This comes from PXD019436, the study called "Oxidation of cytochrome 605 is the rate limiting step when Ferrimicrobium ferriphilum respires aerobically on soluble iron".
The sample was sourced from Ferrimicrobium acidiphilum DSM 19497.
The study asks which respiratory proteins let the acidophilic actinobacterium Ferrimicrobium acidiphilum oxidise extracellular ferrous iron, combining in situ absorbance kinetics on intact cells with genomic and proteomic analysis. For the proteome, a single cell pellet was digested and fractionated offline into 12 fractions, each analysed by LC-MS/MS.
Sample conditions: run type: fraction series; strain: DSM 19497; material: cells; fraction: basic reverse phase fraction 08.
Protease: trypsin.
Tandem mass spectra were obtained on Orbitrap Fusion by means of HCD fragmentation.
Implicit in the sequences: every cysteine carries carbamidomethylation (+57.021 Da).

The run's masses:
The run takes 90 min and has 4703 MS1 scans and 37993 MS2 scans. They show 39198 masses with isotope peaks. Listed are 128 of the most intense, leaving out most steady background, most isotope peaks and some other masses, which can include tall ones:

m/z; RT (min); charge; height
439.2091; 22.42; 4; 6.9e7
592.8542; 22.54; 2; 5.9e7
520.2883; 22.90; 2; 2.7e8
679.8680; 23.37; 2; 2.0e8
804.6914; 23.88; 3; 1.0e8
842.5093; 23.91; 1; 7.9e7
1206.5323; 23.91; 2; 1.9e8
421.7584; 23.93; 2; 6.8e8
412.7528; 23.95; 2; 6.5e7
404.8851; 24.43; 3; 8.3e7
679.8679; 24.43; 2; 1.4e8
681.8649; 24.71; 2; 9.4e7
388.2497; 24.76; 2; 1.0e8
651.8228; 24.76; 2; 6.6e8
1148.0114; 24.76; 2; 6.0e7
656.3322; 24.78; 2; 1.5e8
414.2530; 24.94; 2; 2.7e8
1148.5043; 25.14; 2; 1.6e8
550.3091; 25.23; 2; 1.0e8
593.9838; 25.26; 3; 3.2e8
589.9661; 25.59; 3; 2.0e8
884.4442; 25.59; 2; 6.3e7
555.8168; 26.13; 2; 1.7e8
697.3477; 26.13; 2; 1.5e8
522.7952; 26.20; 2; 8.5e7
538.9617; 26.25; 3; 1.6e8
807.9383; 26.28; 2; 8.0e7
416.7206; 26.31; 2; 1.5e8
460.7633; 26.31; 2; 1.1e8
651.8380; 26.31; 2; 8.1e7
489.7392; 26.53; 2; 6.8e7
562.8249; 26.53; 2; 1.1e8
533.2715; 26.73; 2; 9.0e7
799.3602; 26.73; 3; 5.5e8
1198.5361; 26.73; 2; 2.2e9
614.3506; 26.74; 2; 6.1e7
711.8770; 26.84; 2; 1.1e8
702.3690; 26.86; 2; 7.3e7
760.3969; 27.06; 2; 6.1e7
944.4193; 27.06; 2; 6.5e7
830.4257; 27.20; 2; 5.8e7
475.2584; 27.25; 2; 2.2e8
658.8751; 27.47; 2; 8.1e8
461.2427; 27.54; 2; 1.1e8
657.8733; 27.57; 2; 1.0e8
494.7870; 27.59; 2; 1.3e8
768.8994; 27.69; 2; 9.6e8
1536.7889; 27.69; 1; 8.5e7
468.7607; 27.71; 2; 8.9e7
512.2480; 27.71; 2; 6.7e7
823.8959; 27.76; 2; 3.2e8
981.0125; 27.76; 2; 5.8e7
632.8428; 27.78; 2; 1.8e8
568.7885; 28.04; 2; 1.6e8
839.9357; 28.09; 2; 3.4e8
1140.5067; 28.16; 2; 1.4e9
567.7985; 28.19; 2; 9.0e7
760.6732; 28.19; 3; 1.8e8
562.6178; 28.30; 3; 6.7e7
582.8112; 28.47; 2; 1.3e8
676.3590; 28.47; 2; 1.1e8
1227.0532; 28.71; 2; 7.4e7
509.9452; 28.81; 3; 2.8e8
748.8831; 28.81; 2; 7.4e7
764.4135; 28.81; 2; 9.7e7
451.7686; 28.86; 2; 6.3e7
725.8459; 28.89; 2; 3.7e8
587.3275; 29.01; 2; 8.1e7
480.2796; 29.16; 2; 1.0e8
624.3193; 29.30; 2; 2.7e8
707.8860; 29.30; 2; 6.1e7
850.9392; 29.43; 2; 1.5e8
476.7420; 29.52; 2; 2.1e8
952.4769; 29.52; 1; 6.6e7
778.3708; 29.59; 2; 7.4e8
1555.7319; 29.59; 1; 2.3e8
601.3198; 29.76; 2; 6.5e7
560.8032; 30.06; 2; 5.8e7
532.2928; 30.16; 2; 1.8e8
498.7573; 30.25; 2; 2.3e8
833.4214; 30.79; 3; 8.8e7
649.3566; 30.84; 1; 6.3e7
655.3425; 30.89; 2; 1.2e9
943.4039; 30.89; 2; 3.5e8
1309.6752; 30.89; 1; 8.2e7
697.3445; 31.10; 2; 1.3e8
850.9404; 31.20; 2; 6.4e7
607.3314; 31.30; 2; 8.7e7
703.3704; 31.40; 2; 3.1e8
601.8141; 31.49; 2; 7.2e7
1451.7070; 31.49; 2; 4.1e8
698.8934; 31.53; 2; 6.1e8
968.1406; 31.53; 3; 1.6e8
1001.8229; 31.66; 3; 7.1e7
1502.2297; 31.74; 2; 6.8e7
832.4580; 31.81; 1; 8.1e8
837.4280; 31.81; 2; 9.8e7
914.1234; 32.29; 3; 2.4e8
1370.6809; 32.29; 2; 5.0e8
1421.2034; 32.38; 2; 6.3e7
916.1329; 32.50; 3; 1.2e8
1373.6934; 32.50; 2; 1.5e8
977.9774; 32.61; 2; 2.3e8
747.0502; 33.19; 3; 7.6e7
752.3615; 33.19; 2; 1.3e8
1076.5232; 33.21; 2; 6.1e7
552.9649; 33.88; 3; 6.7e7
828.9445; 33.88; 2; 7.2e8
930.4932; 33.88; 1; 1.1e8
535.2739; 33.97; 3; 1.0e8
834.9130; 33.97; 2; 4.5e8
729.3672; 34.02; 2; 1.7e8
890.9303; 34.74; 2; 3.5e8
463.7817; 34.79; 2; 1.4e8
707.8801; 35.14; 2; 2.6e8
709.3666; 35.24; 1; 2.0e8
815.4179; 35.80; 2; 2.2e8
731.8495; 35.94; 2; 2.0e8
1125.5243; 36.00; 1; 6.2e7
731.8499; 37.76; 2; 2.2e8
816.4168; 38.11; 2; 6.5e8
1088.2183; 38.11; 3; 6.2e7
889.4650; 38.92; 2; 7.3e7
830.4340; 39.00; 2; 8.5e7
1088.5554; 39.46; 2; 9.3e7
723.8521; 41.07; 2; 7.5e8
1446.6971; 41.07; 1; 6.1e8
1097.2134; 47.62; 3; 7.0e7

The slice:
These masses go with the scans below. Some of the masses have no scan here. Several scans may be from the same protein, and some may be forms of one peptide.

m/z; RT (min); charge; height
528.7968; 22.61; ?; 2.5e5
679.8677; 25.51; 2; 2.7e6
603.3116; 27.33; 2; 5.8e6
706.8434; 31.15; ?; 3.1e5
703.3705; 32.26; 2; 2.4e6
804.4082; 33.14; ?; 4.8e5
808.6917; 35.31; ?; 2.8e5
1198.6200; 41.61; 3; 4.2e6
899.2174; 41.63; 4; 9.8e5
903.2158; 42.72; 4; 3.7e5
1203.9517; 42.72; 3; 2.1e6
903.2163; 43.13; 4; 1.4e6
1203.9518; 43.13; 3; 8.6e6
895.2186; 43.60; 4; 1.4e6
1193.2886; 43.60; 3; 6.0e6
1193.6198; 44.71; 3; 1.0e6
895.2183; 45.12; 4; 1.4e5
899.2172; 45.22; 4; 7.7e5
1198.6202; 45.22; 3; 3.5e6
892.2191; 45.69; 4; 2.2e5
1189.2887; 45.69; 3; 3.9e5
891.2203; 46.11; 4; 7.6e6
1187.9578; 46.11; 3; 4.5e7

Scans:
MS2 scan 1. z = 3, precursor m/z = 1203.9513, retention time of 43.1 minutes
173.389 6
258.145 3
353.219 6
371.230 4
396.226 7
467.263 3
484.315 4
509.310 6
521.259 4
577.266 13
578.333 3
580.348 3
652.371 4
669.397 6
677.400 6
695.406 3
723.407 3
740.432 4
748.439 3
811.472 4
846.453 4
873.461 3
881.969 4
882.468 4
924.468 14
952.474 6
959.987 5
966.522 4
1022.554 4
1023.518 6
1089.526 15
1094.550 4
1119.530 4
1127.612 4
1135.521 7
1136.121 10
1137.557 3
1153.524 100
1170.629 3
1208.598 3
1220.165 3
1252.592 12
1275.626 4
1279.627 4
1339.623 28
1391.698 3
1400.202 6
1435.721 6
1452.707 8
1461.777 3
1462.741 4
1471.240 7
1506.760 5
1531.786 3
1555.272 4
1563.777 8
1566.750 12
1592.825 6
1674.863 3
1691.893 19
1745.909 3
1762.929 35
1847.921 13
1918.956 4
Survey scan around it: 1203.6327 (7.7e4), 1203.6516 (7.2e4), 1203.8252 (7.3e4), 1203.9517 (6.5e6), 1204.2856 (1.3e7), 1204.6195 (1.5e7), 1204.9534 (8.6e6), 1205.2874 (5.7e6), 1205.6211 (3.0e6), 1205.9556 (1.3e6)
Peptide: AVSLLNAAAGNGIAHTMVAPALNLSVPM[+15.9949]W[+31.9898]GLSGTEK, unlikely
Annotation:
173.389 6 ?
258.145 3 b(3)
353.219 6 b(4)-18
371.230 4 b(4)
396.226 7 internal-PALN
467.263 3 ?
484.315 4 b(5)
509.310 6 internal-PALNL
521.259 4 y(5)
577.266 13 y(10)^2
578.333 3 ?
580.348 3 b(6)-18
652.371 4 b(7)-17
669.397 6 b(7)
677.400 6 ?
695.406 3 ?
723.407 3 b(8)-17
740.432 4 b(8)
748.439 3 ?
811.472 4 b(9)
846.453 4 b(18)^2
873.461 3 b(19)-17^2
881.969 4 b(19)^2
882.468 4 b(19)^2 iso1
924.468 14 y(17)^2
952.474 6 ?
959.987 5 y(18)^2
966.522 4 ?
1022.554 4 b(22)^2
1023.518 6 ?
1089.526 15 y(10)-64
1094.550 4 ?
1119.530 4 ?
1127.612 4 b(24)-17^2
1135.521 7 y(10)-18
1136.121 10 b(24)^2
1137.557 3 ?
1153.524 100 y(10)
1170.629 3 b(25)-18^2
1208.598 3 ?
1220.165 3 b(26)-18^2
1252.592 12 y(11)
1275.626 4 y(12)-64
1279.627 4 ?
1339.623 28 y(12)
1391.698 3 y(27)-17^2
1400.202 6 y(27)^2
1435.721 6 y(28)^2
1452.707 8 y(13)
1461.777 3 b(16)
1462.741 4 ?
1471.240 7 y(29)^2
1506.760 5 y(30)^2
1531.786 3 y(31)-64^2
1555.272 4 y(31)-17^2
1563.777 8 y(31)^2
1566.750 12 y(14)
1592.825 6 b(17)
1674.863 3 b(18)-17
1691.893 19 b(18)
1745.909 3 b(19)-17
1762.929 35 b(19)
1847.921 13 y(17)
1918.956 4 y(18)

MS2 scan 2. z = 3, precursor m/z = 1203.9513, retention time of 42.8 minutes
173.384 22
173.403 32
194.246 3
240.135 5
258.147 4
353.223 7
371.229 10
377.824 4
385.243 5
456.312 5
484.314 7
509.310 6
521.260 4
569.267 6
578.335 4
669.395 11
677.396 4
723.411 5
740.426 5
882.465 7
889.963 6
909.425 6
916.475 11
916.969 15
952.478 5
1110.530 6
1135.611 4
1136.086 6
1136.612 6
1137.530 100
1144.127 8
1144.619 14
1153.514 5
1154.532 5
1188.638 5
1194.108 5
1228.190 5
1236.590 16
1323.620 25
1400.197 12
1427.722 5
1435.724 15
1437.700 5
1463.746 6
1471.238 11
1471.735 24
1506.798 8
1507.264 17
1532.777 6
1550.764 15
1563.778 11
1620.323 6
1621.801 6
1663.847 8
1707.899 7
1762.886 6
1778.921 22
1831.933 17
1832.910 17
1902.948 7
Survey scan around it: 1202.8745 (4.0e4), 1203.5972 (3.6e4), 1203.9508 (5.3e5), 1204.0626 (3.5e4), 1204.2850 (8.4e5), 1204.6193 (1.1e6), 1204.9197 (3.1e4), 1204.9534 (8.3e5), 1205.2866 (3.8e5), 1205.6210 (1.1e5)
Peptide: AVSLLNAAAGNGIAHTM[+15.9949]VAPALNLSVPMW[+31.9898]GLSGTEK, unlikely
Annotation:
173.384 22 ?
173.403 32 ?
194.246 3 ?
240.135 5 b(3)-18
258.147 4 b(3)
353.223 7 b(4)-18
371.229 10 b(4)
377.824 4 ?
385.243 5 ?
456.312 5 ?
484.314 7 b(5)
509.310 6 internal-PALNL
521.260 4 y(5)
569.267 6 y(10)^2
578.335 4 ?
669.395 11 b(7)
677.396 4 ?
723.411 5 b(8)-17
740.426 5 b(8)
882.465 7 ?
889.963 6 b(19)^2
909.425 6 y(8)
916.475 11 y(17)^2
916.969 15 y(17)^2 iso1
952.478 5 ?
1110.530 6 ?
1135.611 4 b(13)-17
1136.086 6 ?
1136.612 6 b(13)-17 iso1
1137.530 100 y(10)
1144.127 8 b(24)^2
1144.619 14 b(24)^2 iso1
1153.514 5 ?
1154.532 5 ?
1188.638 5 ?
1194.108 5 y(22)^2
1228.190 5 ?
1236.590 16 y(11)
1323.620 25 y(12)
1400.197 12 y(27)^2
1427.722 5 ?
1435.724 15 y(28)^2
1437.700 5 ?
1463.746 6 ?
1471.238 11 y(29)^2
1471.735 24 y(29)^2 iso1
1506.798 8 ?
1507.264 17 ?
1532.777 6 ?
1550.764 15 y(14)
1563.778 11 y(31)^2
1620.323 6 y(32)^2
1621.801 6 ?
1663.847 8 y(15)
1707.899 7 b(18)
1762.886 6 ?
1778.921 22 b(19)
1831.933 17 y(17)
1832.910 17 ?
1902.948 7 y(18)

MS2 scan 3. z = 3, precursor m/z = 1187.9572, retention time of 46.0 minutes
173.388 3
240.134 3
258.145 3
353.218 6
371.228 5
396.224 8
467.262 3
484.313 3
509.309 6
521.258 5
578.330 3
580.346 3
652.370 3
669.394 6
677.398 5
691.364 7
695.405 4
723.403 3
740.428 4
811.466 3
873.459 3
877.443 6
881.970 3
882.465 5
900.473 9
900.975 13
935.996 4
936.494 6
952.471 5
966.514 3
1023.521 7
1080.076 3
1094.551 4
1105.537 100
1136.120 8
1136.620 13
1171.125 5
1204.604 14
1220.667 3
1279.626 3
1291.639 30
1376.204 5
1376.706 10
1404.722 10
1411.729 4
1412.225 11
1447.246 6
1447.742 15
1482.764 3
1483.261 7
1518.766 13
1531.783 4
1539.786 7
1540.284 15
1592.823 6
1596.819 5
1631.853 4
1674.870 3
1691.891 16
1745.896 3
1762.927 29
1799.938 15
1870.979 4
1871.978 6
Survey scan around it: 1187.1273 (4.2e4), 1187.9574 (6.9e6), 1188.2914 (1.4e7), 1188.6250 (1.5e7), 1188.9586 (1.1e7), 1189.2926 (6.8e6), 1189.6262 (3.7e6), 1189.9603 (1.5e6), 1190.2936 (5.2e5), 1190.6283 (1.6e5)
Peptide: AVSLLNAAAGNGIAHTMVAPALNLSVPMWGLSGTEK, confident
Annotation:
173.388 3 ?
240.134 3 b(3)-18
258.145 3 b(3)
353.218 6 b(4)-18
371.228 5 b(4)
396.224 8 internal-PALN
467.262 3 ?
484.313 3 b(5)
509.309 6 internal-PALNL
521.258 5 y(5)
578.330 3 ?
580.346 3 b(6)-18
652.370 3 b(7)-17
669.394 6 b(7)
677.398 5 ?
691.364 7 y(7)
695.405 4 ?
723.403 3 b(8)-17
740.428 4 b(8)
811.466 3 b(9)
873.459 3 b(19)-17^2
877.443 6 y(8)
881.970 3 b(19)^2
882.465 5 b(19)^2 iso1
900.473 9 y(17)^2
900.975 13 y(17)^2 iso1
935.996 4 y(18)^2
936.494 6 y(18)^2 iso1
952.471 5 ?
966.514 3 ?
1023.521 7 ?
1080.076 3 ?
1094.551 4 ?
1105.537 100 y(10)
1136.120 8 b(24)^2
1136.620 13 b(24)^2 iso1
1171.125 5 b(25)-17^2
1204.604 14 y(11)
1220.667 3 b(26)-17^2
1279.626 3 ?
1291.639 30 y(12)
1376.204 5 y(27)^2
1376.706 10 y(27)^2 iso1
1404.722 10 y(13)
1411.729 4 y(28)^2
1412.225 11 y(28)^2 iso1
1447.246 6 y(29)^2
1447.742 15 y(29)^2 iso1
1482.764 3 y(30)^2
1483.261 7 y(30)^2 iso1
1518.766 13 y(14)
1531.783 4 ?
1539.786 7 y(31)^2
1540.284 15 y(31)^2 iso1
1592.823 6 b(17)
1596.819 5 ?
1631.853 4 y(15)
1674.870 3 b(18)-17
1691.891 16 b(18)
1745.896 3 ?
1762.927 29 b(19)
1799.938 15 y(17)
1870.979 4 y(18)
1871.978 6 y(18) iso1

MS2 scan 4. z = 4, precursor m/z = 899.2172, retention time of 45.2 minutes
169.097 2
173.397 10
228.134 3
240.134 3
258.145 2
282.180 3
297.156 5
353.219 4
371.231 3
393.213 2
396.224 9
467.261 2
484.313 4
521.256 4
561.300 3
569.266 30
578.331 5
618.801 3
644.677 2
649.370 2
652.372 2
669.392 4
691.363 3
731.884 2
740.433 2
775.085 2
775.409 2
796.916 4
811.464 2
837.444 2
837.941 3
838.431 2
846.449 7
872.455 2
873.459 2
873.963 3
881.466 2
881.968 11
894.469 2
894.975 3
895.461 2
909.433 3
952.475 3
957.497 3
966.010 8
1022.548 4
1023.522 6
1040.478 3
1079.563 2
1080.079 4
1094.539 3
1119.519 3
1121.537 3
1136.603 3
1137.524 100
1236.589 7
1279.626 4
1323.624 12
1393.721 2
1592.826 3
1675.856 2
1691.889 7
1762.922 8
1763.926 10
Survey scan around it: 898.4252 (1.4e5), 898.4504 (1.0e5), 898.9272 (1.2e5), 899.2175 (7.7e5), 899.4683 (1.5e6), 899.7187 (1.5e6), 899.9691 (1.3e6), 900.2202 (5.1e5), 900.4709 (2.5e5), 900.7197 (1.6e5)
Compared with scan 3, this peptide measures about 31.99 Da heavier. Recurring here: scan 3's b(8), b(9), b(17), b(18), b(19), b(19)^2, y(5) and y(7). Moved by the same mass: that scan's y(10) to 1137.52, y(11) to 1236.59, y(12) to 1323.62.
Peptide: AVSLLNAAAGNGIAHTMVAPALNLSVPM[+15.9949]W[+15.9949]GLSGTEK, probable
Annotation:
169.097 2 internal-AP
173.397 10 ?
228.134 3 internal-LN
240.134 3 b(3)-18
258.145 2 b(3)
282.180 3 internal-PAL
297.156 5 ?
353.219 4 b(4)-18
371.231 3 b(4)
393.213 2 ?
396.224 9 internal-PALN
467.261 2 ?
484.313 4 b(5)
521.256 4 y(5)
561.300 3 ?
569.266 30 y(10)^2
578.331 5 ?
618.801 3 y(11)^2
644.677 2 ?
649.370 2 ?
652.372 2 b(7)-17
669.392 4 b(7)
691.363 3 y(7)
731.884 2 ?
740.433 2 b(8)
775.085 2 ?
775.409 2 ?
796.916 4 b(17)^2
811.464 2 b(9)
837.444 2 b(18)-18^2
837.941 3 b(18)-17^2
838.431 2 ?
846.449 7 b(18)^2
872.455 2 ?
873.459 2 b(19)-17^2
873.963 3 b(19)-17^2 iso1
881.466 2 ?
881.968 11 b(19)^2
894.469 2 ?
894.975 3 ?
895.461 2 ?
909.433 3 ?
952.475 3 ?
957.497 3 b(21)-17^2
966.010 8 b(21)^2
1022.548 4 b(22)^2
1023.522 6 ?
1040.478 3 y(9)
1079.563 2 ?
1080.079 4 ?
1094.539 3 ?
1119.519 3 y(10)-18
1121.537 3 ?
1136.603 3 ?
1137.524 100 y(10)
1236.589 7 y(11)
1279.626 4 ?
1323.624 12 y(12)
1393.721 2 ?
1592.826 3 b(17)
1675.856 2 ?
1691.889 7 b(18)
1762.922 8 b(19)
1763.926 10 b(19) iso1

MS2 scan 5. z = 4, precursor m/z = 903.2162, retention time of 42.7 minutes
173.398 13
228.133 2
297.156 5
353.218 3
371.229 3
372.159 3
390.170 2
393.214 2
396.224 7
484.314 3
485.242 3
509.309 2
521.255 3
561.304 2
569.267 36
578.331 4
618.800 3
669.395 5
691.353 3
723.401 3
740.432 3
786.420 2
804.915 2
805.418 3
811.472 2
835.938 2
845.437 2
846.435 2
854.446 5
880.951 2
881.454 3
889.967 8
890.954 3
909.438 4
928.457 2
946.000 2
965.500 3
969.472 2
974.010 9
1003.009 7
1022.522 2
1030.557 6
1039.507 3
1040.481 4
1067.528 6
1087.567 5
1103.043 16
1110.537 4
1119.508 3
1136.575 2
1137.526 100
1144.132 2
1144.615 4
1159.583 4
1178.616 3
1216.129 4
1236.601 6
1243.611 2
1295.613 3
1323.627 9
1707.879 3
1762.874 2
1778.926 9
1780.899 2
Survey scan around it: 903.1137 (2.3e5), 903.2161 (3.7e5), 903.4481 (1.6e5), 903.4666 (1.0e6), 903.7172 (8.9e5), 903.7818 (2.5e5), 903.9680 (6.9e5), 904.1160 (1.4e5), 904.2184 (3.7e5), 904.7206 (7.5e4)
Against scan 4, this peptide measures about 16.00 Da heavier. Shared peaks include that scan's y(5), y(7), y(9), y(10), y(10)^2, y(11), y(11)^2 and y(12). Moved by the same mass, divided by the ion's charge: scan 4's b(17)^2 to 804.92, b(18) to 1707.88, b(18)^2 to 854.45, b(19) to 1778.93, b(19)^2 to 889.97.
Peptide: AVSLLNAAAGNGIAHTM[+15.9949]VAPALNLSVPMW[+31.9898]GLSGTEK, probable
Annotation:
173.398 13 ?
228.133 2 internal-LN
297.156 5 ?
353.218 3 b(4)-18
371.229 3 b(4)
372.159 3 ?
390.170 2 ?
393.214 2 ?
396.224 7 internal-PALN
484.314 3 b(5)
485.242 3 ?
509.309 2 internal-PALNL
521.255 3 y(5)
561.304 2 ?
569.267 36 y(10)^2
578.331 4 ?
618.800 3 y(11)^2
669.395 5 b(7)
691.353 3 y(7)
723.401 3 b(8)-17
740.432 3 b(8)
786.420 2 ?
804.915 2 b(17)^2
805.418 3 b(17)^2 iso1
811.472 2 b(9)
835.938 2 ?
845.437 2 b(18)-18^2
846.435 2 ?
854.446 5 b(18)^2
880.951 2 b(19)-18^2
881.454 3 b(19)-17^2
889.967 8 b(19)^2
890.954 3 ?
909.438 4 y(8)
928.457 2 ?
946.000 2 ?
965.500 3 b(11)-17
969.472 2 ?
974.010 9 b(21)^2
1003.009 7 ?
1022.522 2 b(12)-17
1030.557 6 b(22)^2
1039.507 3 ?
1040.481 4 y(9)
1067.528 6 ?
1087.567 5 b(23)^2
1103.043 16 ?
1110.537 4 ?
1119.508 3 y(10)-18
1136.575 2 ?
1137.526 100 y(10)
1144.132 2 b(24)^2
1144.615 4 ?
1159.583 4 ?
1178.616 3 b(25)-18^2
1216.129 4 ?
1236.601 6 y(11)
1243.611 2 ?
1295.613 3 ?
1323.627 9 y(12)
1707.879 3 b(18)
1762.874 2 ?
1778.926 9 b(19)
1780.899 2 ?

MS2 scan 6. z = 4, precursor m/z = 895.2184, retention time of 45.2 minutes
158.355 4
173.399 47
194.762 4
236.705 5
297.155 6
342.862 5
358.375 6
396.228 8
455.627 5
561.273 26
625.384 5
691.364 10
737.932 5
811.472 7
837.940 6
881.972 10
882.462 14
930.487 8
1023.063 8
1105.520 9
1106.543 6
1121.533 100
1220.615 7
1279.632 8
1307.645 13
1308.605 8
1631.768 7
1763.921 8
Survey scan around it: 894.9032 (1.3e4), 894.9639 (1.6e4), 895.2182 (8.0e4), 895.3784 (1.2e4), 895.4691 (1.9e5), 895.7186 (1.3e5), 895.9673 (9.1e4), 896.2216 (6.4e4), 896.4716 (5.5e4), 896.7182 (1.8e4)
Against scan 4, the neutral mass is about 16.00 Da lighter. Shared peaks include scan 4's b(9), b(19)^2 and y(7). Moved by the same mass, divided by the ion's charge: that scan's y(10) to 1121.53, y(10)^2 to 561.27, y(11) to 1220.62, y(12) to 1307.65.
Peptide: AVSLLNAAAGNGIAHTMVAPALNLSVPM[+15.9949]WGLSGTEK, possible
Annotation:
158.355 4 ?
173.399 47 ?
194.762 4 ?
236.705 5 ?
297.155 6 ?
342.862 5 ?
358.375 6 ?
396.228 8 internal-PALN
455.627 5 ?
561.273 26 y(10)^2
625.384 5 ?
691.364 10 y(7)
737.932 5 ?
811.472 7 b(9)
837.940 6 b(18)-17^2
881.972 10 b(19)^2
882.462 14 ?
930.487 8 b(20)^2
1023.063 8 ?
1105.520 9 ?
1106.543 6 ?
1121.533 100 y(10)
1220.615 7 y(11)
1279.632 8 ?
1307.645 13 y(12)
1308.605 8 ?
1631.768 7 ?
1763.921 8 ?

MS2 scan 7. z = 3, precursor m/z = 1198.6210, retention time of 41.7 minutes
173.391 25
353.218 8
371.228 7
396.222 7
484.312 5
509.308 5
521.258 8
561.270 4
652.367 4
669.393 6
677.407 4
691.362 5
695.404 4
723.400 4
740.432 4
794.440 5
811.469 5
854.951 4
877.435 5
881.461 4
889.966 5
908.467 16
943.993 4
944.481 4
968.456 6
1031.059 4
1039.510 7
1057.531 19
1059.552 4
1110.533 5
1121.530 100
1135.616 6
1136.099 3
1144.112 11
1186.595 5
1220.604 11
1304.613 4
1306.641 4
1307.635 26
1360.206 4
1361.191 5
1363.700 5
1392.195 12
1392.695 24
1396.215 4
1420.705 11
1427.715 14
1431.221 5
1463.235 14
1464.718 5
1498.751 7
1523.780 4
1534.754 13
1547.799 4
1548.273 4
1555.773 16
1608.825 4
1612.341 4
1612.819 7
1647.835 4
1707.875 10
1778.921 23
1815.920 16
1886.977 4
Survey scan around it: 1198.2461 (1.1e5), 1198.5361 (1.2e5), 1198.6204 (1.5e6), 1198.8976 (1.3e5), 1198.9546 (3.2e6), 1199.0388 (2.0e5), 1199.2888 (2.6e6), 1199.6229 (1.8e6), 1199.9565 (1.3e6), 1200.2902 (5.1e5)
The same neutral mass as scan 4, at another charge, but 4 min earlier. A modification may sit on another residue here, which would move the fragments between the two sites. Recurring here: that scan's b(4), b(5), b(7), b(8), b(9), y(5) and y(7).
Peptide: AVSLLNAAAGNGIAHTM[+15.9949]VAPALNLSVPM[+15.9949]WGLSGTEK, confident
Annotation:
173.391 25 ?
353.218 8 b(4)-18
371.228 7 b(4)
396.222 7 internal-PALN
484.312 5 b(5)
509.308 5 internal-PALNL
521.258 8 y(5)
561.270 4 y(10)^2
652.367 4 b(7)-17
669.393 6 b(7)
677.407 4 ?
691.362 5 y(7)
695.404 4 ?
723.400 4 b(8)-17
740.432 4 b(8)
794.440 5 b(9)-17
811.469 5 b(9)
854.951 4 ?
877.435 5 y(8)
881.461 4 b(19)-17^2
889.966 5 b(19)^2
908.467 16 y(17)^2
943.993 4 y(18)^2
944.481 4 ?
968.456 6 ?
1031.059 4 ?
1039.510 7 ?
1057.531 19 y(10)-64
1059.552 4 ?
1110.533 5 ?
1121.530 100 y(10)
1135.616 6 b(13)-17
1136.099 3 ?
1144.112 11 b(24)^2
1186.595 5 ?
1220.604 11 y(11)
1304.613 4 ?
1306.641 4 ?
1307.635 26 y(12)
1360.206 4 y(27)-64^2
1361.191 5 ?
1363.700 5 y(26)^2
1392.195 12 y(27)^2
1392.695 24 y(27)^2 iso1
1396.215 4 ?
1420.705 11 y(13)
1427.715 14 y(28)^2
1431.221 5 ?
1463.235 14 y(29)^2
1464.718 5 ?
1498.751 7 y(30)^2
1523.780 4 y(31)-64^2
1534.754 13 y(14)
1547.799 4 ?
1548.273 4 ?
1555.773 16 y(31)^2
1608.825 4 b(17)
1612.341 4 y(32)^2
1612.819 7 ?
1647.835 4 y(15)
1707.875 10 b(18)
1778.921 23 b(19)
1815.920 16 y(17)
1886.977 4 y(18)

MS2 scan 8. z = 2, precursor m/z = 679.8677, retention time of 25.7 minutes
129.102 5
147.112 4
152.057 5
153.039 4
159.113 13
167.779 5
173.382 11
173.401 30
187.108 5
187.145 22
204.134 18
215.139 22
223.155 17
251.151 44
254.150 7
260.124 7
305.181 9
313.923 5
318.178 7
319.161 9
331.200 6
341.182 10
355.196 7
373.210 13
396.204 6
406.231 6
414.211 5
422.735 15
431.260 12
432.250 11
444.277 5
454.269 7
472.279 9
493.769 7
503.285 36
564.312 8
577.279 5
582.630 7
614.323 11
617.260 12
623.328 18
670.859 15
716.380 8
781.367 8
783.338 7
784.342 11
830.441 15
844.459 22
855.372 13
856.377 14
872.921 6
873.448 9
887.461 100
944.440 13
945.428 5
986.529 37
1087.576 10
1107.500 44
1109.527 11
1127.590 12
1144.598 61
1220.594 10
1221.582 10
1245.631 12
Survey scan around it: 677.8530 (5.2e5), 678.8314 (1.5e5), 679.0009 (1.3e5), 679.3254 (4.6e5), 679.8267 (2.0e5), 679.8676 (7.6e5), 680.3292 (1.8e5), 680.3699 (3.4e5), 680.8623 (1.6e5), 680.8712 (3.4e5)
Peptide: ITGTVGNNAVLN[+0.9840]GK, unlikely; alternatively ITGTVGNN[+0.9840]AVLNGK, unlikely; alternatively ITGTVGN[+0.9840]NAVLNGK, unlikely
The fragments leave the site open.
Annotation (best match):
129.102 5 y(1)-18
147.112 4 y(1)
152.057 5 ?
153.039 4 ?
159.113 13 ?
167.779 5 ?
173.382 11 ?
173.401 30 ?
187.108 5 y(2)-17
187.145 22 a(2)
204.134 18 y(2)
215.139 22 b(2)
223.155 17 ?
251.151 44 ?
254.150 7 b(3)-18
260.124 7 internal-TGT
305.181 9 ?
313.923 5 ?
318.178 7 ?
319.161 9 y(3)
331.200 6 ?
341.182 10 ?
355.196 7 b(4)-18
373.210 13 b(4)
396.204 6 ?
406.231 6 ?
414.211 5 ?
422.735 15 ?
431.260 12 ?
432.250 11 y(4)
444.277 5 ?
454.269 7 b(5)-18
472.279 9 b(5)
493.769 7 y(10)^2
503.285 36 ?
564.312 8 ?
577.279 5 ?
582.630 7 ?
614.323 11 y(13)-18^2
617.260 12 ?
623.328 18 y(13)^2
670.859 15 precursor-18^2
716.380 8 ?
781.367 8 ?
783.338 7 ?
784.342 11 ?
830.441 15 y(8)
844.459 22 ?
855.372 13 ?
856.377 14 ?
872.921 6 ?
873.448 9 ?
887.461 100 y(9)
944.440 13 ?
945.428 5 ?
986.529 37 y(10)
1087.576 10 y(11)
1107.500 44 ?
1109.527 11 ?
1127.590 12 ?
1144.598 61 y(12)
1220.594 10 ?
1221.582 10 ?
1245.631 12 y(13)

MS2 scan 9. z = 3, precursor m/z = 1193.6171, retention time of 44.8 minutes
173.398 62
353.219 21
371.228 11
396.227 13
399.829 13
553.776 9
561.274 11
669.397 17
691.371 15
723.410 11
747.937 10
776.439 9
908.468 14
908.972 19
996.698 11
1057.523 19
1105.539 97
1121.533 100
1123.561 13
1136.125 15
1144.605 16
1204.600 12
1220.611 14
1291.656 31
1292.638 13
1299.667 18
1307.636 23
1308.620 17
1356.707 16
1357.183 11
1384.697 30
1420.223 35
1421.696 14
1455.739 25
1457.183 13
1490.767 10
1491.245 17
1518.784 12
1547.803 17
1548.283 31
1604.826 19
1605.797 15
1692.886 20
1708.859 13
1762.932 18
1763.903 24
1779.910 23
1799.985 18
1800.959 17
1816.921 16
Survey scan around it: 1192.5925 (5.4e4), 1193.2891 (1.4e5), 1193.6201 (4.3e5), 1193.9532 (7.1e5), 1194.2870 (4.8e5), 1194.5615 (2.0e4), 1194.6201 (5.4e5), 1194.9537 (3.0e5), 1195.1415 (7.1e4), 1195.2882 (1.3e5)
Peptide: AVSLLNAAAGN[+0.9840]GIAHTMVAPALNLSVPM[+15.9949]WGLSGTEK, unlikely; alternatively AVSLLNAAAGNGIAHTMVAPALN[+0.9840]LSVPM[+15.9949]WGLSGTEK, unlikely; alternatively AVSLLNAAAGNGIAHTMVAPALN[+0.9840]LSVPMW[+15.9949]GLSGTEK, unlikely
The fragments leave the site open.
Annotation (best match):
173.398 62 ?
353.219 21 b(4)-18
371.228 11 b(4)
396.227 13 internal-PALN
399.829 13 ?
553.776 9 ?
561.274 11 y(10)^2
669.397 17 b(7)
691.371 15 y(7)
723.410 11 b(8)-17
747.937 10 ?
776.439 9 ?
908.468 14 y(17)^2
908.972 19 y(17)^2 iso1
996.698 11 ?
1057.523 19 ?
1105.539 97 ?
1121.533 100 y(10)
1123.561 13 ?
1136.125 15 ?
1144.605 16 ?
1204.600 12 y(23)-18^2
1220.611 14 y(11)
1291.656 31 ?
1292.638 13 ?
1299.667 18 ?
1307.636 23 y(12)
1308.620 17 ?
1356.707 16 ?
1357.183 11 ?
1384.697 30 y(27)^2
1420.223 35 y(28)^2
1421.696 14 ?
1455.739 25 y(29)^2
1457.183 13 ?
1490.767 10 ?
1491.245 17 y(30)^2
1518.784 12 ?
1547.803 17 ?
1548.283 31 y(31)^2
1604.826 19 y(32)^2
1605.797 15 ?
1692.886 20 b(18)
1708.859 13 ?
1762.932 18 ?
1763.903 24 b(19)
1779.910 23 ?
1799.985 18 ?
1800.959 17 ?
1816.921 16 ?

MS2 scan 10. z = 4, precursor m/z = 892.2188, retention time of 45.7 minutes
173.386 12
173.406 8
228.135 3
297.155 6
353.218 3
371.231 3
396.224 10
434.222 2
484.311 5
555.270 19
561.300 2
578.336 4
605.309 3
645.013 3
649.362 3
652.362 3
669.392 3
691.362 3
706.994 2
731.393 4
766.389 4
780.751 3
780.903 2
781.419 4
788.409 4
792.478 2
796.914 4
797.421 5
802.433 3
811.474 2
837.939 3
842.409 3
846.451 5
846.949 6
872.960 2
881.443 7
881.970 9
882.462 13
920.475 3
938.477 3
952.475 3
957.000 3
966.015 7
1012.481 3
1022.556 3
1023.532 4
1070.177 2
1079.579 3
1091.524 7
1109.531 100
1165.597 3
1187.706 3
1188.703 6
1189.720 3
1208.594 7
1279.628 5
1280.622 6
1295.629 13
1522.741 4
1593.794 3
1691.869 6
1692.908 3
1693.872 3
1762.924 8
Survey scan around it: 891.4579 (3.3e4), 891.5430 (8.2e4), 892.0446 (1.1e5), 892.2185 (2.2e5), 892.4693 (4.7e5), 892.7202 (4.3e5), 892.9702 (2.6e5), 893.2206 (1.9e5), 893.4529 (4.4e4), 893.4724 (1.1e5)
Relative to scan 3, the neutral mass is about 4.00 Da heavier. Recurring here: that scan's b(4), b(5), b(7), b(9), b(18), b(19), b(19)^2 and y(7). Shifted by that mass: that scan's y(8) to 881.44, y(10) to 1109.53, y(11) to 1208.59, y(12) to 1295.63, y(14) to 1522.74.
Peptide: AVSLLNAAAGNGIAHTMVAPALNLSVPMW[+3.9949]GLSGTEK, probable
Annotation:
173.386 12 ?
173.406 8 ?
228.135 3 internal-LN
297.155 6 ?
353.218 3 b(4)-18
371.231 3 b(4)
396.224 10 internal-PALN
434.222 2 y(4)
484.311 5 b(5)
555.270 19 y(10)^2
561.300 2 ?
578.336 4 ?
605.309 3 ?
645.013 3 ?
649.362 3 ?
652.362 3 b(7)-17
669.392 3 b(7)
691.362 3 y(7)
706.994 2 ?
731.393 4 b(16)^2
766.389 4 ?
780.751 3 ?
780.903 2 ?
781.419 4 ?
788.409 4 b(17)-17^2
792.478 2 ?
796.914 4 b(17)^2
797.421 5 b(17)^2 iso1
802.433 3 ?
811.474 2 b(9)
837.939 3 b(18)-17^2
842.409 3 ?
846.451 5 b(18)^2
846.949 6 b(18)^2 iso1
872.960 2 b(19)-18^2
881.443 7 y(8)
881.970 9 b(19)^2
882.462 13 ?
920.475 3 ?
938.477 3 ?
952.475 3 ?
957.000 3 b(21)-18^2
966.015 7 b(21)^2
1012.481 3 y(9)
1022.556 3 b(22)^2
1023.532 4 ?
1070.177 2 ?
1079.579 3 b(23)^2
1091.524 7 y(10)-18
1109.531 100 y(10)
1165.597 3 y(35)^3
1187.706 3 ?
1188.703 6 ?
1189.720 3 ?
1208.594 7 y(11)
1279.628 5 ?
1280.622 6 ?
1295.629 13 y(12)
1522.741 4 y(14)
1593.794 3 ?
1691.869 6 b(18)
1692.908 3 ?
1693.872 3 ?
1762.924 8 b(19)

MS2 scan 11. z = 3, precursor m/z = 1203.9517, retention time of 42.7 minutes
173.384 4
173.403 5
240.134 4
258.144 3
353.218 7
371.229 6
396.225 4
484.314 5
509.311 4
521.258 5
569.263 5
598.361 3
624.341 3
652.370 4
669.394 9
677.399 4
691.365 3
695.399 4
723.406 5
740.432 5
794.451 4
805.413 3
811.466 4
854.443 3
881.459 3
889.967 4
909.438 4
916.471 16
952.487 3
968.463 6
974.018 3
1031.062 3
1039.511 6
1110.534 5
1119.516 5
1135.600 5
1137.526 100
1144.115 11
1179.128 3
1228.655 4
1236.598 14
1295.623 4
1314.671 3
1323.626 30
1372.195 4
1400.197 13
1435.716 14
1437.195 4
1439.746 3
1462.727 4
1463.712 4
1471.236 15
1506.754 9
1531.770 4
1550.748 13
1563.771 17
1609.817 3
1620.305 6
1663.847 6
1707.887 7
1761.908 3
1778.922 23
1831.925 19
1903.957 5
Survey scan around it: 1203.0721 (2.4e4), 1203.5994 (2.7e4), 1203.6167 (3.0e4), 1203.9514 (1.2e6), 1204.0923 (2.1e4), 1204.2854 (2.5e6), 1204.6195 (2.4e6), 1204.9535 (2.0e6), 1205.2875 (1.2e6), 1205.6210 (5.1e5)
Same neutral mass as scan 5, at another charge and at about the same time. Shared peaks include scan 5's b(24)^2, y(5), y(7), y(8), y(10), y(10)^2, y(11) and y(12).
Peptide: AVSLLNAAAGNGIAHTM[+15.9949]VAPALNLSVPMW[+31.9898]GLSGTEK, probable
Annotation:
173.384 4 ?
173.403 5 ?
240.134 4 b(3)-18
258.144 3 b(3)
353.218 7 b(4)-18
371.229 6 b(4)
396.225 4 internal-PALN
484.314 5 b(5)
509.311 4 internal-PALNL
521.258 5 y(5)
569.263 5 y(10)^2
598.361 3 b(6)
624.341 3 ?
652.370 4 b(7)-17
669.394 9 b(7)
677.399 4 ?
691.365 3 y(7)
695.399 4 ?
723.406 5 b(8)-17
740.432 5 b(8)
794.451 4 b(9)-17
805.413 3 ?
811.466 4 b(9)
854.443 3 b(18)^2
881.459 3 b(19)-17^2
889.967 4 b(19)^2
909.438 4 y(8)
916.471 16 y(17)^2
952.487 3 ?
968.463 6 ?
974.018 3 b(21)^2
1031.062 3 ?
1039.511 6 ?
1110.534 5 ?
1119.516 5 y(10)-18
1135.600 5 b(13)-17
1137.526 100 y(10)
1144.115 11 b(24)^2
1179.128 3 b(25)-17^2
1228.655 4 b(26)-17^2
1236.598 14 y(11)
1295.623 4 ?
1314.671 3 y(25)^2
1323.626 30 y(12)
1372.195 4 ?
1400.197 13 y(27)^2
1435.716 14 y(28)^2
1437.195 4 ?
1439.746 3 ?
1462.727 4 y(29)-17^2
1463.712 4 ?
1471.236 15 y(29)^2
1506.754 9 y(30)^2
1531.770 4 y(31)-64^2
1550.748 13 y(14)
1563.771 17 y(31)^2
1609.817 3 ?
1620.305 6 y(32)^2
1663.847 6 y(15)
1707.887 7 b(18)
1761.908 3 b(19)-17
1778.922 23 b(19)
1831.925 19 y(17)
1903.957 5 ?

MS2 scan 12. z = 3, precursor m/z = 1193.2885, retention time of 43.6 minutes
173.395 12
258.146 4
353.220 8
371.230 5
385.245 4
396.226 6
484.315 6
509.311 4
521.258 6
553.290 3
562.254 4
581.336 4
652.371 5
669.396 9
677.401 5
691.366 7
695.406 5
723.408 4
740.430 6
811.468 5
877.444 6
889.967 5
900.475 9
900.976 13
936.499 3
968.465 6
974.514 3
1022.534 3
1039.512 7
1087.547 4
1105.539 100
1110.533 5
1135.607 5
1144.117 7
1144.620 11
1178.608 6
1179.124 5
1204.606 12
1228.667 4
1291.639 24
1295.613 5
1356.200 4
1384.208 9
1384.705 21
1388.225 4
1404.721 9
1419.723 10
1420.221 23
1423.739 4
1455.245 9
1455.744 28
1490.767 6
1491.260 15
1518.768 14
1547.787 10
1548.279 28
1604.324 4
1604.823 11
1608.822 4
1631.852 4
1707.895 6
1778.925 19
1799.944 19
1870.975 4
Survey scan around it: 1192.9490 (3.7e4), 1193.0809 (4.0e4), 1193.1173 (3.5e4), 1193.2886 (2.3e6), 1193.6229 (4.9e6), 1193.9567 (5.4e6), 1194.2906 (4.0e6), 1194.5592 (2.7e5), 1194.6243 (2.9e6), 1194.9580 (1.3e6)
Relative to scan 4, this peptide measures about 16.00 Da lighter. Recurring here: scan 4's b(3), b(4), b(5), b(7), b(8), b(9), y(5) and y(7).
Peptide: AVSLLNAAAGNGIAHTM[+15.9949]VAPALNLSVPMWGLSGTEK, confident
Annotation:
173.395 12 ?
258.146 4 b(3)
353.220 8 b(4)-18
371.230 5 b(4)
385.245 4 ?
396.226 6 internal-PALN
484.315 6 b(5)
509.311 4 internal-PALNL
521.258 6 y(5)
553.290 3 ?
562.254 4 ?
581.336 4 b(6)-17
652.371 5 b(7)-17
669.396 9 b(7)
677.401 5 ?
691.366 7 y(7)
695.406 5 ?
723.408 4 b(8)-17
740.430 6 b(8)
811.468 5 b(9)
877.444 6 y(8)
889.967 5 b(19)^2
900.475 9 y(17)^2
900.976 13 y(17)^2 iso1
936.499 3 ?
968.465 6 ?
974.514 3 ?
1022.534 3 b(12)-17
1039.512 7 ?
1087.547 4 ?
1105.539 100 y(10)
1110.533 5 ?
1135.607 5 b(13)-17
1144.117 7 b(24)^2
1144.620 11 b(24)^2 iso1
1178.608 6 ?
1179.124 5 b(25)-17^2
1204.606 12 y(11)
1228.667 4 b(26)-17^2
1291.639 24 y(12)
1295.613 5 ?
1356.200 4 ?
1384.208 9 y(27)^2
1384.705 21 y(27)^2 iso1
1388.225 4 ?
1404.721 9 y(13)
1419.723 10 y(28)^2
1420.221 23 y(28)^2 iso1
1423.739 4 ?
1455.245 9 y(29)^2
1455.744 28 y(29)^2 iso1
1490.767 6 y(30)^2
1491.260 15 y(30)^2 iso1
1518.768 14 y(14)
1547.787 10 y(31)^2
1548.279 28 y(31)^2 iso1
1604.324 4 y(32)^2
1604.823 11 y(32)^2 iso1
1608.822 4 b(17)
1631.852 4 y(15)
1707.895 6 b(18)
1778.925 19 b(19)
1799.944 19 y(17)
1870.975 4 y(18)

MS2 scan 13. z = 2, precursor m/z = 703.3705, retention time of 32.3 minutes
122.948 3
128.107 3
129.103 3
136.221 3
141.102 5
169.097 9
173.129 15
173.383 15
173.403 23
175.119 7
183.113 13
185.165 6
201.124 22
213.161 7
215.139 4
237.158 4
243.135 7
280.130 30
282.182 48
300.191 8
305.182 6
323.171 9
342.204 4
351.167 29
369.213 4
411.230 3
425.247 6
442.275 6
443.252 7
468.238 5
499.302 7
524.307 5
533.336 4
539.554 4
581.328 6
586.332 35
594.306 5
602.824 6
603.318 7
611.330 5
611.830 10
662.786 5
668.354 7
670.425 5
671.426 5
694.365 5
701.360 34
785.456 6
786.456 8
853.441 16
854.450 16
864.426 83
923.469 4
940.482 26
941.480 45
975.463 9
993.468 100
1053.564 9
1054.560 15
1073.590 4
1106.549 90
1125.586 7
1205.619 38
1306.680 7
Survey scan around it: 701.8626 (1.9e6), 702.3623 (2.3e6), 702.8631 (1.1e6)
Peptide: VTVLEYDSGGPLR, confident
Annotation:
122.948 3 ?
128.107 3 ?
129.103 3 ?
136.221 3 ?
141.102 5 ?
169.097 9 ?
173.129 15 a(2)
173.383 15 ?
173.403 23 ?
175.119 7 y(1)
183.113 13 b(2)-18
185.165 6 internal-VL-28
201.124 22 b(2)
213.161 7 internal-VL
215.139 4 internal-LE-28
237.158 4 ?
243.135 7 internal-LE
280.130 30 ?
282.182 48 b(3)-18
300.191 8 b(3)
305.182 6 ?
323.171 9 ?
342.204 4 internal-VLE
351.167 29 ?
369.213 4 ?
411.230 3 ?
425.247 6 y(4)-17
442.275 6 y(4)
443.252 7 internal-TVLE
468.238 5 ?
499.302 7 y(5)
524.307 5 b(5)-18
533.336 4 ?
539.554 4 ?
581.328 6 ?
586.332 35 y(6)
594.306 5 y(11)-18^2
602.824 6 ?
603.318 7 y(11)^2
611.330 5 ?
611.830 10 ?
662.786 5 ?
668.354 7 ?
670.425 5 ?
671.426 5 ?
694.365 5 precursor-18^2
701.360 34 y(7)
785.456 6 ?
786.456 8 ?
853.441 16 ?
854.450 16 ?
864.426 83 y(8)
923.469 4 ?
940.482 26 ?
941.480 45 ?
975.463 9 y(9)-18
993.468 100 y(9)
1053.564 9 ?
1054.560 15 ?
1073.590 4 ?
1106.549 90 y(10)
1125.586 7 ?
1205.619 38 y(11)
1306.680 7 y(12)

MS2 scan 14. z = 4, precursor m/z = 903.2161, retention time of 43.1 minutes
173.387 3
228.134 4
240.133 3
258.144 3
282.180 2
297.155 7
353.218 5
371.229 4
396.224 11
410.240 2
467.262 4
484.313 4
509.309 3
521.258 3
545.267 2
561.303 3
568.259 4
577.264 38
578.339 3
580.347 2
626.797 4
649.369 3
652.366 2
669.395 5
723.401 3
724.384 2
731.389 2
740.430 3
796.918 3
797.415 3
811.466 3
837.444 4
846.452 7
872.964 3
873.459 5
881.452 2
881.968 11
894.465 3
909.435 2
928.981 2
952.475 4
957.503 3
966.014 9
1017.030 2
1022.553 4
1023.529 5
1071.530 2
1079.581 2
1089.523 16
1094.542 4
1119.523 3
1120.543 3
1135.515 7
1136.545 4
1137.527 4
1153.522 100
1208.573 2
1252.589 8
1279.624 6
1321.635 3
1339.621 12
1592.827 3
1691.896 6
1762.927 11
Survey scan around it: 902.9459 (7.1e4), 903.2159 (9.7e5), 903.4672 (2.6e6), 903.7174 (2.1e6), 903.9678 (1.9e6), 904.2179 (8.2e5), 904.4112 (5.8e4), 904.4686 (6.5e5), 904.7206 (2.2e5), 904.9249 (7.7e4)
Same precursor as scan 5 and at about the same time. A modification may sit on another residue here, which would move the fragments between the two sites. Shared peaks include scan 5's b(4), b(5), b(7), b(8), b(9), y(5) and y(8).
Peptide: AVSLLNAAAGNGIAHTMVAPALNLSVPM[+15.9949]W[+31.9898]GLSGTEK, likely
Annotation:
173.387 3 ?
228.134 4 internal-LN
240.133 3 b(3)-18
258.144 3 b(3)
282.180 2 internal-PAL
297.155 7 ?
353.218 5 b(4)-18
371.229 4 b(4)
396.224 11 internal-PALN
410.240 2 ?
467.262 4 ?
484.313 4 b(5)
509.309 3 internal-PALNL
521.258 3 y(5)
545.267 2 y(10)-64^2
561.303 3 ?
568.259 4 y(10)-18^2
577.264 38 y(10)^2
578.339 3 ?
580.347 2 b(6)-18
626.797 4 y(11)^2
649.369 3 ?
652.366 2 b(7)-17
669.395 5 b(7)
723.401 3 b(8)-17
724.384 2 ?
731.389 2 b(16)^2
740.430 3 b(8)
796.918 3 b(17)^2
797.415 3 b(17)^2 iso1
811.466 3 b(9)
837.444 4 b(18)-18^2
846.452 7 b(18)^2
872.964 3 b(19)-18^2
873.459 5 b(19)-17^2
881.452 2 ?
881.968 11 b(19)^2
894.465 3 ?
909.435 2 y(8)
928.981 2 ?
952.475 4 ?
957.503 3 b(21)-17^2
966.014 9 b(21)^2
1017.030 2 ?
1022.553 4 b(22)^2
1023.529 5 ?
1071.530 2 ?
1079.581 2 b(23)^2
1089.523 16 y(10)-64
1094.542 4 ?
1119.523 3 ?
1120.543 3 ?
1135.515 7 y(10)-18
1136.545 4 ?
1137.527 4 ?
1153.522 100 y(10)
1208.573 2 ?
1252.589 8 y(11)
1279.624 6 ?
1321.635 3 ?
1339.621 12 y(12)
1592.827 3 b(17)
1691.896 6 b(18)
1762.927 11 b(19)

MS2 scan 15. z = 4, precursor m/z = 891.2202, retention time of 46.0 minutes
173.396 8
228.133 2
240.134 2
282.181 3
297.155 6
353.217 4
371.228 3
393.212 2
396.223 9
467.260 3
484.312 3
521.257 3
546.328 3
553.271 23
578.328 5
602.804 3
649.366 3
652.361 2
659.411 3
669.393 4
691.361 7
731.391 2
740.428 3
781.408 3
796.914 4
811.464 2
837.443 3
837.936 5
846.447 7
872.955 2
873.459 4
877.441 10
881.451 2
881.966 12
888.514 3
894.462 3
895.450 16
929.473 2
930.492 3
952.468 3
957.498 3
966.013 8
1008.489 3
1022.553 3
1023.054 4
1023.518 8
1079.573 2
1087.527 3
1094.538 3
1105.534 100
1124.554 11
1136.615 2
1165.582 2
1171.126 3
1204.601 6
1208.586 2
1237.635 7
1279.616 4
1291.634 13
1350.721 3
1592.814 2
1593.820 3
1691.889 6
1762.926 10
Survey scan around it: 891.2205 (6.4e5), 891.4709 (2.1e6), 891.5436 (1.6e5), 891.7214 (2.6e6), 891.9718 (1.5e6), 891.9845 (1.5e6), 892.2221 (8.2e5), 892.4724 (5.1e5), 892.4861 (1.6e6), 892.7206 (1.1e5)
The same neutral mass as scan 3, in a different charge state and at about the same time. The peaks in common include scan 3's b(19), b(19)^2, y(5), y(7), y(8), y(10), y(11) and y(12).
Peptide: AVSLLNAAAGNGIAHTMVAPALNLSVPMWGLSGTEK, confident
Annotation:
173.396 8 ?
228.133 2 internal-LN
240.134 2 b(3)-18
282.181 3 internal-PAL
297.155 6 ?
353.217 4 b(4)-18
371.228 3 b(4)
393.212 2 ?
396.223 9 internal-PALN
467.260 3 ?
484.312 3 b(5)
521.257 3 y(5)
546.328 3 ?
553.271 23 y(10)^2
578.328 5 ?
602.804 3 y(11)^2
649.366 3 ?
652.361 2 b(7)-17
659.411 3 ?
669.393 4 b(7)
691.361 7 y(7)
731.391 2 b(16)^2
740.428 3 b(8)
781.408 3 ?
796.914 4 b(17)^2
811.464 2 b(9)
837.443 3 b(18)-18^2
837.936 5 b(18)-17^2
846.447 7 b(18)^2
872.955 2 b(19)-18^2
873.459 4 b(19)-17^2
877.441 10 y(8)
881.451 2 ?
881.966 12 b(19)^2
888.514 3 ?
894.462 3 ?
895.450 16 ?
929.473 2 ?
930.492 3 b(20)^2
952.468 3 ?
957.498 3 b(21)-17^2
966.013 8 b(21)^2
1008.489 3 y(9)
1022.553 3 b(22)^2
1023.054 4 b(22)^2 iso1
1023.518 8 ?
1079.573 2 b(23)^2
1087.527 3 y(10)-18
1094.538 3 ?
1105.534 100 y(10)
1124.554 11 ?
1136.615 2 ?
1165.582 2 ?
1171.126 3 b(25)-17^2
1204.601 6 y(11)
1208.586 2 ?
1237.635 7 ?
1279.616 4 ?
1291.634 13 y(12)
1350.721 3 ?
1592.814 2 b(17)
1593.820 3 b(17) iso1
1691.889 6 b(18)
1762.926 10 b(19)

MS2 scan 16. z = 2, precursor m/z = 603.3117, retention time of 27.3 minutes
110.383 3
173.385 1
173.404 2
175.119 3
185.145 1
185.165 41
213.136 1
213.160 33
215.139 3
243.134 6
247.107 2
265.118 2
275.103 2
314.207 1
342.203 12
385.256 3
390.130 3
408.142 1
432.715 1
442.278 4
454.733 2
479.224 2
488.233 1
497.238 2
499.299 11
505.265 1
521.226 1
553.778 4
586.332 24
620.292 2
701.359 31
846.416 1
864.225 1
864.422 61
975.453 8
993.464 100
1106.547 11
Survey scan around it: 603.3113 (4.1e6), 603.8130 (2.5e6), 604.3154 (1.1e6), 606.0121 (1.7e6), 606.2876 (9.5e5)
Relative to scan 13, the neutral mass is about 200.12 Da lighter. Recurring here: scan 13's y(1), y(4), y(5), y(6), y(7), y(8), y(9) and y(10).
Peptide: VLEYDSGGPLR, confident
Annotation:
110.383 3 ?
173.385 1 ?
173.404 2 ?
175.119 3 y(1)
185.145 1 ?
185.165 41 a(2)
213.136 1 ?
213.160 33 b(2)
215.139 3 internal-LE-28
243.134 6 internal-LE
247.107 2 ?
265.118 2 ?
275.103 2 ?
314.207 1 a(3)
342.203 12 b(3)
385.256 3 y(3)
390.130 3 internal-EYD-18
408.142 1 internal-EYD
432.715 1 y(8)^2
442.278 4 y(4)
454.733 2 ?
479.224 2 ?
488.233 1 y(9)-18^2
497.238 2 y(9)^2
499.299 11 y(5)
505.265 1 b(4)
521.226 1 internal-LEYD
553.778 4 y(10)^2
586.332 24 y(6)
620.292 2 b(5)
701.359 31 y(7)
846.416 1 y(8)-18
864.225 1 ?
864.422 61 y(8)
975.453 8 y(9)-18
993.464 100 y(9)
1106.547 11 y(10)

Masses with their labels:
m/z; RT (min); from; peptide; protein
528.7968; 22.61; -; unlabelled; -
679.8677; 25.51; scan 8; ITGTVGNNAVLN[+0.9840]GK (site uncertain); Uncharacterized protein (A0A0D8FU75)
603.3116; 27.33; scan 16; VLEYDSGGPLR; Uncharacterized protein (A0A0D8FU75)
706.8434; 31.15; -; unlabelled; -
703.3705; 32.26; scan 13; VTVLEYDSGGPLR; Uncharacterized protein (A0A0D8FU75)
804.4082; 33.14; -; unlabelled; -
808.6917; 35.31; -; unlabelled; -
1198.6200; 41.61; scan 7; AVSLLNAAAGNGIAHTM[+15.9949]VAPALNLSVPM[+15.9949]WGLSGTEK; Uncharacterized protein (A0A0D8FU75)
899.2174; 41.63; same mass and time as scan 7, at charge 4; AVSLLNAAAGNGIAHTM[+15.9949]VAPALNLSVPM[+15.9949]WGLSGTEK; Uncharacterized protein (A0A0D8FU75)
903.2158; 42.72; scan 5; AVSLLNAAAGNGIAHTM[+15.9949]VAPALNLSVPMW[+31.9898]GLSGTEK; Uncharacterized protein (A0A0D8FU75)
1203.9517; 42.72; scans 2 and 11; AVSLLNAAAGNGIAHTM[+15.9949]VAPALNLSVPMW[+31.9898]GLSGTEK; Uncharacterized protein (A0A0D8FU75)
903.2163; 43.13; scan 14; AVSLLNAAAGNGIAHTMVAPALNLSVPM[+15.9949]W[+31.9898]GLSGTEK (uncertain); Uncharacterized protein (A0A0D8FU75), if the peptide is right
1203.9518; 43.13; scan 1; AVSLLNAAAGNGIAHTMVAPALNLSVPM[+15.9949]W[+31.9898]GLSGTEK (only a guess); Uncharacterized protein (A0A0D8FU75), if the peptide is right
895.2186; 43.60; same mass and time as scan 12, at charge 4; AVSLLNAAAGNGIAHTM[+15.9949]VAPALNLSVPMWGLSGTEK; Uncharacterized protein (A0A0D8FU75)
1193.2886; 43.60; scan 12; AVSLLNAAAGNGIAHTM[+15.9949]VAPALNLSVPMWGLSGTEK; Uncharacterized protein (A0A0D8FU75)
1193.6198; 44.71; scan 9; AVSLLNAAAGN[+0.9840]GIAHTMVAPALNLSVPM[+15.9949]WGLSGTEK (only a guess); Uncharacterized protein (A0A0D8FU75), if the peptide is right
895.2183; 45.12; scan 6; AVSLLNAAAGNGIAHTMVAPALNLSVPM[+15.9949]WGLSGTEK (uncertain); Uncharacterized protein (A0A0D8FU75), if the peptide is right
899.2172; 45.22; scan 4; AVSLLNAAAGNGIAHTMVAPALNLSVPM[+15.9949]W[+15.9949]GLSGTEK; Uncharacterized protein (A0A0D8FU75)
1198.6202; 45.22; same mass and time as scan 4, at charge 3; AVSLLNAAAGNGIAHTMVAPALNLSVPM[+15.9949]W[+15.9949]GLSGTEK; Uncharacterized protein (A0A0D8FU75)
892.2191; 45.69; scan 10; AVSLLNAAAGNGIAHTMVAPALNLSVPMW[+3.9949]GLSGTEK; Uncharacterized protein (A0A0D8FU75)
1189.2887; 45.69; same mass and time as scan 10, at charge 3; AVSLLNAAAGNGIAHTMVAPALNLSVPMW[+3.9949]GLSGTEK; Uncharacterized protein (A0A0D8FU75)
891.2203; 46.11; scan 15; AVSLLNAAAGNGIAHTMVAPALNLSVPMWGLSGTEK; Uncharacterized protein (A0A0D8FU75)
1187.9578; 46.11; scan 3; AVSLLNAAAGNGIAHTMVAPALNLSVPMWGLSGTEK; Uncharacterized protein (A0A0D8FU75)

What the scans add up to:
- Scans 3, 4, 5, 7, 8, 10, 11, 12, 13, 15 and 16: 4 peptides of Uncharacterized protein (FEAC_24950, A0A0D8FU75). These scans cover residues 94-106 and 113-162 of its 226 residues. Scans 1, 2, 6, 9 and 14 may belong here too.